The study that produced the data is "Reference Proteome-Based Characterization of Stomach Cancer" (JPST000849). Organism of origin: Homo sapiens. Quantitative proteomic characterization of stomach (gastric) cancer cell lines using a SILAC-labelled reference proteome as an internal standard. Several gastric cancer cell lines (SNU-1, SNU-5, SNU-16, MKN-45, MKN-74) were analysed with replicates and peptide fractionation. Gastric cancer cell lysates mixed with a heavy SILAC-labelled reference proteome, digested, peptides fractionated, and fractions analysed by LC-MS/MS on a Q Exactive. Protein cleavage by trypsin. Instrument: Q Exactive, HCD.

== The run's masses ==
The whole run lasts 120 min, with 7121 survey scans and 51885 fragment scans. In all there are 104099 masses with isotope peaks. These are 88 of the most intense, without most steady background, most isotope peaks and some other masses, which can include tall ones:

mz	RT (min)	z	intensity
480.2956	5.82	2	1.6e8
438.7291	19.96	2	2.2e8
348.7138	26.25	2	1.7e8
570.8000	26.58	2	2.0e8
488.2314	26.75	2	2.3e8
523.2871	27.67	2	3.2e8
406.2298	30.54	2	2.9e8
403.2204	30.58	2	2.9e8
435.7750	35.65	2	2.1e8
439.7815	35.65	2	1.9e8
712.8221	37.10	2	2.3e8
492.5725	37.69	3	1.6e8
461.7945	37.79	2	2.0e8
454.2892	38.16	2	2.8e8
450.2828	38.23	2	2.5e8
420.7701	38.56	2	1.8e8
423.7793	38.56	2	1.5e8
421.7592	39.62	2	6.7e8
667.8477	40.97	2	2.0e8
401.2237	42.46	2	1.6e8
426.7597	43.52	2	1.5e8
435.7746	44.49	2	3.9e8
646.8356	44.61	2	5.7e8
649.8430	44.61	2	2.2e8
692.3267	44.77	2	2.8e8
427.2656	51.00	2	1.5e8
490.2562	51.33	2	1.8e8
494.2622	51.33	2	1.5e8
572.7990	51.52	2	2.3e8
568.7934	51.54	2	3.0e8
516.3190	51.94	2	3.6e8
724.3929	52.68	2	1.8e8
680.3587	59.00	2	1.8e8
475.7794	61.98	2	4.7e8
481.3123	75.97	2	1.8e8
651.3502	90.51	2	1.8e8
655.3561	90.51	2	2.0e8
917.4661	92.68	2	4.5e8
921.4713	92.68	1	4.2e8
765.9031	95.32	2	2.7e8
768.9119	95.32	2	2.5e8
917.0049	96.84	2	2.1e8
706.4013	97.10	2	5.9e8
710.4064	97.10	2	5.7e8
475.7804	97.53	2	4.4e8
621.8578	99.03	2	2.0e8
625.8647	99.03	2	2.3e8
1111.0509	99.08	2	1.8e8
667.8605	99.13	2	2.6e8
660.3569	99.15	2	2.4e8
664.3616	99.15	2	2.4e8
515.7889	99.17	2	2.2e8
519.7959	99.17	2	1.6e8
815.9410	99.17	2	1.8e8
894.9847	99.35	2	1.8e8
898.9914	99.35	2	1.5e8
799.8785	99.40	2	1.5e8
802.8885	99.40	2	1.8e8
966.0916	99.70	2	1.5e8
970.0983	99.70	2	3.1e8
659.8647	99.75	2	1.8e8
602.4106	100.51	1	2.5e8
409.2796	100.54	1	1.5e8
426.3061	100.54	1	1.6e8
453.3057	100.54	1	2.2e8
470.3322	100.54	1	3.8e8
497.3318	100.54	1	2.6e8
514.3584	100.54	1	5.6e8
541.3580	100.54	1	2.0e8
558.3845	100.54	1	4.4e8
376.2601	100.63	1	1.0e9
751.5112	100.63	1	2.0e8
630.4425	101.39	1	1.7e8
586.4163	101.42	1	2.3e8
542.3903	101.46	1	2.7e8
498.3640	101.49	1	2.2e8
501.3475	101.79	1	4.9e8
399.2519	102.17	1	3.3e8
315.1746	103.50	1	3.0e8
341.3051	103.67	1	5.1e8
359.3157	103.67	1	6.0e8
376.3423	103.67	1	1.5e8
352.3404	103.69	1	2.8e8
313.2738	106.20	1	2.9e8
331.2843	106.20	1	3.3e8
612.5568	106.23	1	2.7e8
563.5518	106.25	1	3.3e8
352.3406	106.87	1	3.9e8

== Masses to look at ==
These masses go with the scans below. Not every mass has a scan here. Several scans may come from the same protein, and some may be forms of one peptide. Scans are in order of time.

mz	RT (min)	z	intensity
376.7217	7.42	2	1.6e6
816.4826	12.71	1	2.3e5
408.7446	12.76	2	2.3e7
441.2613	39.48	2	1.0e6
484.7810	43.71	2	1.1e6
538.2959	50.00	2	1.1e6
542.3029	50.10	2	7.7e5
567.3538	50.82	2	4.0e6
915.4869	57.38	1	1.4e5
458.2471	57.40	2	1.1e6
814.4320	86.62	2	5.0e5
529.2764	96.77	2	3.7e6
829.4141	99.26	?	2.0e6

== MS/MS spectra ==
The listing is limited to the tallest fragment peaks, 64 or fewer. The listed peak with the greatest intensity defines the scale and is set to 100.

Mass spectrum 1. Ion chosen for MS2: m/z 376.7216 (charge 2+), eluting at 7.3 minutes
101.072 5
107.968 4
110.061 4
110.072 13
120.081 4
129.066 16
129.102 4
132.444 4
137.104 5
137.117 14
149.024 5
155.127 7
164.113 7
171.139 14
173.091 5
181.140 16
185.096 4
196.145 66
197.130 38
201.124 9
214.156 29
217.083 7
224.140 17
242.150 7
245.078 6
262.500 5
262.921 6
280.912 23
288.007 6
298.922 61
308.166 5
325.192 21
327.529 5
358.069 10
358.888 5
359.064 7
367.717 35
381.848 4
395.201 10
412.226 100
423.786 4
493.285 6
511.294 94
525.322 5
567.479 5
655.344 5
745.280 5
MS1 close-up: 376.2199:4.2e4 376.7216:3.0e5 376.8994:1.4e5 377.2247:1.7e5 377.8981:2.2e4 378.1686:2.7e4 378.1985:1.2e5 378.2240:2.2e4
Ions assigned: 181.140 y1 +R[Label:13C(6)] | 325.192 y3 +GS | 412.226 y4 +S | 511.294 y5 +V | 242.150 b2 +QI | 164.113 y1-NH3 | 308.166 y3-NH3 | 395.201 y4-NH3 | 493.285 y5-H2O | 224.140 b2-H2O | 101.072 a1 | 214.156 a2 | 367.717 prec-H2O++
Interpretation: QIVSGSR[Label:13C(6)]
Chance of being right: 50%
Could also be: QLVSGSR[Label:13C(6)] (prob. 50%)
The I/L forms fit the peaks equally well.

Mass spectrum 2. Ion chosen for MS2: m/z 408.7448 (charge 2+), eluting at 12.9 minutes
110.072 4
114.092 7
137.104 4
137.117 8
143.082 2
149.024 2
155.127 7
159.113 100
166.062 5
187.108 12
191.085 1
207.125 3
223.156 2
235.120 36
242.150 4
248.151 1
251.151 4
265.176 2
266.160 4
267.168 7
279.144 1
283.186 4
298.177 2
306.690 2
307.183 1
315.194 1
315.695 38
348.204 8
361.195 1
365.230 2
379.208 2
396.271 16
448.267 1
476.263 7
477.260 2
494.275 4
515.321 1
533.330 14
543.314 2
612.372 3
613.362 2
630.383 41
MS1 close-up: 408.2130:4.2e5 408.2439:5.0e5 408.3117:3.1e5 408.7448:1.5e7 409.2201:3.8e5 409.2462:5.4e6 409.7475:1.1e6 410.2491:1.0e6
Ions assigned: 155.127 y1 +K[Label:13C(6)15N(2)] | 283.186 y2 +Q | 396.271 y3 +L | 533.330 y4 +H | 267.168 y4++ | 630.383 y5 +P | 315.695 y5++ | 365.230 y6++ +V | 187.108 b2 +SV | 137.117 y1-H2O | 265.176 y2-H2O | 266.160 y2-NH3 | 515.321 y4-H2O | 613.362 y5-NH3 | 307.183 y5-NH3++ | 159.113 a2 | 207.125 internal PH-CO | 223.156 internal HL-CO | 235.120 internal PH | 242.150 internal LQ | 251.151 internal HL | 348.204 internal PHL | 379.208 internal HLQ | 476.263 internal PHLQ | 110.072 imm. H
Interpretation: SVPHLQK[Label:13C(6)15N(2)]
Chance of being right: 99%
Could also be: none

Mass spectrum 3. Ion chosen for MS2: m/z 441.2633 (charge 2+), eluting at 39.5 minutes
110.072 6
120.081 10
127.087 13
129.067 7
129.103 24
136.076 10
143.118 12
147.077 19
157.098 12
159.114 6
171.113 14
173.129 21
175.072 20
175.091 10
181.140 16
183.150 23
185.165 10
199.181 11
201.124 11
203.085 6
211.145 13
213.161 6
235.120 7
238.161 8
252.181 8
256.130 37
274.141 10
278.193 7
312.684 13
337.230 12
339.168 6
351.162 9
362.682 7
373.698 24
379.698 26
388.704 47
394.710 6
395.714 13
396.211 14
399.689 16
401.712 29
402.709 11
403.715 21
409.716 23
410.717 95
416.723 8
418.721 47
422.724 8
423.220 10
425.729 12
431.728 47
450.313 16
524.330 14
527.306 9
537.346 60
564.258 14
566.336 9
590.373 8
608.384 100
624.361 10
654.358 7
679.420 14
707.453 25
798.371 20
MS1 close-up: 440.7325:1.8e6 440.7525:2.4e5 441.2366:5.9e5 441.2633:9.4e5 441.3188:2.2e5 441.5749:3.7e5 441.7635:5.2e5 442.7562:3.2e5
Ions assigned: 181.140 y1 +R[Label:13C(6)] | 238.161 y2 +G | 337.230 y3 +V | 450.313 y4 +L | 537.346 y5 +S | 608.384 y6 +A | 707.453 y7 +V | 175.072 b2 +SS | 274.141 b3 +V | 590.373 y6-H2O | 256.130 b3-H2O | 147.077 a2
Interpretation: SSVASLVGR[Label:13C(6)]
Chance of being right: 99%
Could also be: none

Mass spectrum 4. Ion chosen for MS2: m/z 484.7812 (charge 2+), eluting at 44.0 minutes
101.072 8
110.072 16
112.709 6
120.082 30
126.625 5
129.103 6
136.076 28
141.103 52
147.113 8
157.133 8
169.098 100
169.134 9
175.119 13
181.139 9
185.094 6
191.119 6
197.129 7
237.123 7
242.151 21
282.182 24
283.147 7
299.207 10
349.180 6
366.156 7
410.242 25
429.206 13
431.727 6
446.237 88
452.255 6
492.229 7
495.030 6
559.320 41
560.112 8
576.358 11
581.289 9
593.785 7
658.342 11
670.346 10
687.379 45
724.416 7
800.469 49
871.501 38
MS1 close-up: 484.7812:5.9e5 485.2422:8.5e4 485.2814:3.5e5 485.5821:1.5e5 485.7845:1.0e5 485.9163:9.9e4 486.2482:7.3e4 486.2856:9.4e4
Ions assigned: 175.119 y1 +R | 349.180 y3 +SS | 446.237 y4 +P | 559.320 y5 +I | 687.379 y6 +Q | 800.469 y7 +L | 871.501 y8 +A | 169.098 b2 +PA | 282.182 b3 +L | 410.242 b4 +Q | 429.206 y4-NH3 | 141.103 a2 | 185.094 internal PS | 242.151 internal LQ | 101.072 imm. Q
Interpretation: PALQIPSSR
Chance of being right: 99%
Could also be: none

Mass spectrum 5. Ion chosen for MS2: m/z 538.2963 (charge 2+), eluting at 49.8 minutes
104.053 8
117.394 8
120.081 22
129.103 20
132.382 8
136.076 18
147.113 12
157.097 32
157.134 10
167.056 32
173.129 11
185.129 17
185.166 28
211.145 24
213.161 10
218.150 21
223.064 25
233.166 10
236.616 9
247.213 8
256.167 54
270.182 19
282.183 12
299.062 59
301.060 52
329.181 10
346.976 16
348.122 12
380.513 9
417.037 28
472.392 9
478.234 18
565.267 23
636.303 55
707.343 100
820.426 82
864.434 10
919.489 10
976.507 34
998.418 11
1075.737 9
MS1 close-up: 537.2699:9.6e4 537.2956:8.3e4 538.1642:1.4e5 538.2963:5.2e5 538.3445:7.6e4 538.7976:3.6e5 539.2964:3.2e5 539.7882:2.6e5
Ions assigned: 147.113 y1 +K | 218.150 y2 +A | 478.234 y4 +ME | 565.267 y5 +S | 636.303 y6 +A | 707.343 y7 +A | 820.426 y8 +L | 919.489 y9 +V | 976.507 y10 +G | 157.097 b2 +VG | 256.167 b3 +V | 329.181 y3-H2O | 129.103 a2 | 157.134 internal LA-CO | 185.129 internal LA | 185.166 internal VL-CO | 213.161 internal VL | 270.182 internal GVL | 348.122 internal SME | 104.053 imm. M
Interpretation: VGVLAASMEAK
Chance of being right: 99%
Could also be: none

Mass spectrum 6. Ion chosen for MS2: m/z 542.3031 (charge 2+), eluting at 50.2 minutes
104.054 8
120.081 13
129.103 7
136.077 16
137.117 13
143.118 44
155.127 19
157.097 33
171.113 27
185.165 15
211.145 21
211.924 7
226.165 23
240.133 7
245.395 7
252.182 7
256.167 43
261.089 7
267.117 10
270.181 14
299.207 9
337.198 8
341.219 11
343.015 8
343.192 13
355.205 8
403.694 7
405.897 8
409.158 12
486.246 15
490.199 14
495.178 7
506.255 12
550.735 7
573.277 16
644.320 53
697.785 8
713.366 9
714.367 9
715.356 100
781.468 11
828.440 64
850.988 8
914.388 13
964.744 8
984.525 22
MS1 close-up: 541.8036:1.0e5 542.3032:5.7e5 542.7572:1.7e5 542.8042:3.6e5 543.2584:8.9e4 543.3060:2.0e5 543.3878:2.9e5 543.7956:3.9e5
Against scan 5, this peptide measures about 8.01 Da heavier. The peaks in common include scan 5's b2 and b3. Moved by the same mass: scan 5's y1 to 155.127, y2 to 226.165, y4 to 486.246, y5 to 573.277, y6 to 644.320.
Ions assigned: 155.127 y1 +K[Label:13C(6)15N(2)] | 226.165 y2 +A | 355.205 y3 +E | 486.246 y4 +M | 573.277 y5 +S | 644.320 y6 +A | 715.356 y7 +A | 828.440 y8 +L | 984.525 y10 +GV | 157.097 b2 +VG | 256.167 b3 +V | 137.117 y1-H2O | 337.198 y3-H2O | 129.103 a2 | 261.089 internal ME | 270.181 internal GVL | 341.219 internal GVLA | 104.054 imm. M
Interpretation: VGVLAASMEAK[Label:13C(6)15N(2)]
Chance of being right: 99%
Could also be: none

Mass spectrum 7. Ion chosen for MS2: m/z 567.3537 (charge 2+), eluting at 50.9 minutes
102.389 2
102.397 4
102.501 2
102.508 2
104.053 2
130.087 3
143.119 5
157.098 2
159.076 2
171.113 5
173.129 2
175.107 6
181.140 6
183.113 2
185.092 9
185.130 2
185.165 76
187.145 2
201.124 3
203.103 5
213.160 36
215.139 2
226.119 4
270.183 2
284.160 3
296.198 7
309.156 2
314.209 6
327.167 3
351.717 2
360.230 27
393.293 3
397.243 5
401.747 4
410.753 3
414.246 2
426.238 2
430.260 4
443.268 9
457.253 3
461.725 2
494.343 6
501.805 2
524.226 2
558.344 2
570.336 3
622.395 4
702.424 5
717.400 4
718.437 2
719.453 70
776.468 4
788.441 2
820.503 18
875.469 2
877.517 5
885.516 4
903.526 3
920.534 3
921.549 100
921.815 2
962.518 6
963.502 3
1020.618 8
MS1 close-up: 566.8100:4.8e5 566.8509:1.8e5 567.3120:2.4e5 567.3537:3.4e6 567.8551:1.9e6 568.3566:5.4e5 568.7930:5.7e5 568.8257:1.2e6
Ions assigned: 181.140 y1 +R[Label:13C(6)] | 393.293 y3 +VL | 494.343 y4 +T | 622.395 y5 +Q | 719.453 y6 +P | 360.230 y6++ | 820.503 y7 +T | 410.753 y7++ | 921.549 y8 +T | 1020.618 y9 +V | 213.160 b2 +IV | 314.209 b3 +T | 702.424 y6-NH3 | 351.717 y6-NH3++ | 401.747 y7-H2O++ | 501.805 y9-H2O++ | 296.198 b3-H2O | 397.243 b4-H2O | 185.165 a2 | 558.344 prec-H2O++ | 173.129 internal VT-CO | 175.107 internal TT-CO | 183.113 internal VT-H2O | 185.092 internal TT-H2O | 201.124 internal VT | 203.103 internal TT | 226.119 internal PQ | 309.156 internal TPQ-H2O | 327.167 internal TPQ | 426.238 internal PQTV
Interpretation: IVTTPQTVLR[Label:13C(6)]
Chance of being right: 99%
Could also be: none

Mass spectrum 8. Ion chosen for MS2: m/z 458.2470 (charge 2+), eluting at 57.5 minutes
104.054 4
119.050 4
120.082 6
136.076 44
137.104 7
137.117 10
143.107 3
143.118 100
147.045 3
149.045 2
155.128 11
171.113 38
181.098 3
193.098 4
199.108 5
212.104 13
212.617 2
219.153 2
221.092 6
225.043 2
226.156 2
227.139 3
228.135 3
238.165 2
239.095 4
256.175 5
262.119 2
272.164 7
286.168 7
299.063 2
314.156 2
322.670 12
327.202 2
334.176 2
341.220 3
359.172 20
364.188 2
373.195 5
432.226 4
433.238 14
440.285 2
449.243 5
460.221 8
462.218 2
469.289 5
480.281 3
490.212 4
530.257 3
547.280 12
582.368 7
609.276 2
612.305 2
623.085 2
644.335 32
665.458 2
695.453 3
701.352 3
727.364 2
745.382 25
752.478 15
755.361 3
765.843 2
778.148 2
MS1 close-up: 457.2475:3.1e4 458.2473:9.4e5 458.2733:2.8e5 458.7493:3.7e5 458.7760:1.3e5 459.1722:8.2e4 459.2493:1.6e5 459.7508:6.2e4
Ions assigned: 155.128 y1 +K[Label:13C(6)15N(2)] | 286.168 y2 +M | 433.238 y3 +F | 547.280 y4 +N | 644.335 y5 +P | 322.670 y5++ | 745.382 y6 +T | 373.195 y6++ | 171.113 b2 +GI | 272.164 b3 +T | 137.117 y1-H2O | 530.257 y4-NH3 | 314.156 y5-NH3++ | 727.364 y6-H2O | 364.188 y6-H2O++ | 143.118 a2 | 449.243 prec-H2O++ | 181.098 internal TP-H2O | 199.108 internal TP | 212.104 internal PN | 262.119 internal NF | 359.172 internal PNF | 460.221 internal TPNF | 490.212 internal PNFM | 104.054 imm. M | 120.082 imm. F
Interpretation: GITPNFMK[Label:13C(6)15N(2)]
Chance of being right: 99%
Could also be: none

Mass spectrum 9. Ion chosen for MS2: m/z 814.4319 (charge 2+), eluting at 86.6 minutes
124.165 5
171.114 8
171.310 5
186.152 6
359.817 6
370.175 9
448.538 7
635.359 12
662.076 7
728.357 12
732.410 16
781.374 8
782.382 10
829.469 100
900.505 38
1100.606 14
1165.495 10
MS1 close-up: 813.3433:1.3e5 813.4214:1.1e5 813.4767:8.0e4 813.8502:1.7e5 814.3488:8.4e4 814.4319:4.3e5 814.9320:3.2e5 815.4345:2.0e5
Ions assigned: 635.359 y5 | 732.410 y6 +P | 829.469 y7 +P | 900.505 y8 +A | 1100.606 y10 +SL | 728.357 b8 | 781.374 b9-H2O | 782.382 b9-NH3
Interpretation: TGPSGQSLAPPPPPYR[Label:13C(6)]
Chance of being right: 90%
Could also be: none

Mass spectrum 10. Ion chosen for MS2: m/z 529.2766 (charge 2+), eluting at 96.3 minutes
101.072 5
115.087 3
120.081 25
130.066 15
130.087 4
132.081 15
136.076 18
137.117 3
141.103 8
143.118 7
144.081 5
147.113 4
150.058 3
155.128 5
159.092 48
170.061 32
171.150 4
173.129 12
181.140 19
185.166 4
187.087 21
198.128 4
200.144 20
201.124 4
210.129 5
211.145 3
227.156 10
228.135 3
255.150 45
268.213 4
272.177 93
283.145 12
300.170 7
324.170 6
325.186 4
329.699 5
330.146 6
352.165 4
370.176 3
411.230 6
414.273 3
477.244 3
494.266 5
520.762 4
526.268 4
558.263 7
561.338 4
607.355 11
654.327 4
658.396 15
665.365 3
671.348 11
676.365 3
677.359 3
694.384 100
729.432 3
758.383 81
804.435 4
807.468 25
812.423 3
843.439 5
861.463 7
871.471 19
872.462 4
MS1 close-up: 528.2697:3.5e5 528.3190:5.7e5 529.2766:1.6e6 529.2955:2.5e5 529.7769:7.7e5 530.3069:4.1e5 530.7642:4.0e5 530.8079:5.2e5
Ions assigned: 181.140 y1 +R[Label:13C(6)] | 411.230 y3 +TE | 558.263 y4 +M[Oxidation] | 671.348 y5 +I | 758.383 y6 +S | 871.471 y7 +I | 300.170 b2 +WI | 494.266 y4-CH4SO | 607.355 y5-CH4SO | 654.327 y5-NH3 | 694.384 y6-CH4SO | 807.468 y7-CH4SO | 272.177 a2 | 520.762 prec-NH3++ | 159.092 imm. W
Interpretation: WISIM[Oxidation]TER[Label:13C(6)]
Chance of being right: 99%
Could also be: none

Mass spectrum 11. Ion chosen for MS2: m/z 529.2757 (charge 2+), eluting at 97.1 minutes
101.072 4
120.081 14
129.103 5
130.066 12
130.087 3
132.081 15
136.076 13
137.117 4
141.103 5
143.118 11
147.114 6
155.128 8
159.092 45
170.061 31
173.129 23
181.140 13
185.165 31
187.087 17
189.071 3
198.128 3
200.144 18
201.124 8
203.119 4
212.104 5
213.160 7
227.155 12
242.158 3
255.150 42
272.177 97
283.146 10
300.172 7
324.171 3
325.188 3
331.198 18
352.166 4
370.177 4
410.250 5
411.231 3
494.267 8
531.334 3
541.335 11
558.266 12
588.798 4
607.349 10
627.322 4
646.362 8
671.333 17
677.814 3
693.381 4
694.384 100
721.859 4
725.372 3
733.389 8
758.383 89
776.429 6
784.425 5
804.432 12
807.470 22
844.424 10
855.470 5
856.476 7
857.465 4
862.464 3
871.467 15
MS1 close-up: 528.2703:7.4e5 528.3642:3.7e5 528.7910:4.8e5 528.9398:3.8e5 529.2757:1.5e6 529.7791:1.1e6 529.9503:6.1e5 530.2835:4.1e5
Same precursor as scan 10. Recurring here: that scan's b2, y1, y3, y4, y6 and y7.
Ions assigned: 181.140 y1 +R[Label:13C(6)] | 411.231 y3 +TE | 558.266 y4 +M[Oxidation] | 758.383 y6 +SI | 871.467 y7 +I | 300.172 b2 +WI | 494.267 y4-CH4SO | 607.349 y5-CH4SO | 694.384 y6-CH4SO | 807.470 y7-CH4SO | 272.177 a2 | 159.092 imm. W
Interpretation: WISIM[Oxidation]TER[Label:13C(6)]
Chance of being right: 99%
Could also be: none

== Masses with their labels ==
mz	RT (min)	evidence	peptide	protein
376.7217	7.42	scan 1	QIVSGSR[Label:13C(6)] (I or L uncertain)	OAS3 (or a close relative)
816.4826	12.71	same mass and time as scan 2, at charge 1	SVPHLQK[Label:13C(6)15N(2)]	ANXA2 (or a close relative)
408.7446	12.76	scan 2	SVPHLQK[Label:13C(6)15N(2)]	ANXA2 (or a close relative)
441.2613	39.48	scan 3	SSVASLVGR[Label:13C(6)]	MACF1
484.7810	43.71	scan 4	PALQIPSSR	WIPF2
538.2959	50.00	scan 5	VGVLAASMEAK	LIMA1
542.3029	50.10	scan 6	VGVLAASMEAK[Label:13C(6)15N(2)]	LIMA1
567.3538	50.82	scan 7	IVTTPQTVLR[Label:13C(6)]	MRPL21
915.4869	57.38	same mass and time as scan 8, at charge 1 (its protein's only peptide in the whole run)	GITPNFMK[Label:13C(6)15N(2)]	SLC25A24 (rests on one peptide)
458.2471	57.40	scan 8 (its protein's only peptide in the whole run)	GITPNFMK[Label:13C(6)15N(2)]	SLC25A24 (rests on one peptide)
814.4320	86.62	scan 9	TGPSGQSLAPPPPPYR[Label:13C(6)]	WIPF2
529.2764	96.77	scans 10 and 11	WISIM[Oxidation]TER[Label:13C(6)]	ANXA2 (or a close relative)
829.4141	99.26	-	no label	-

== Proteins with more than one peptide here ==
- Scans 2, 10 and 11: 2 peptides of Annexin A2 (ANXA2, P07355). These scans cover residues 213-227 of its 339 residues. Each could also come from a close relative.
- Scans 4 and 9: 2 peptides of WAS/WASL-interacting protein family member 2 (WIPF2, Q8TF74). These scans cover residues 111-119 and 241-256 of its 440 residues.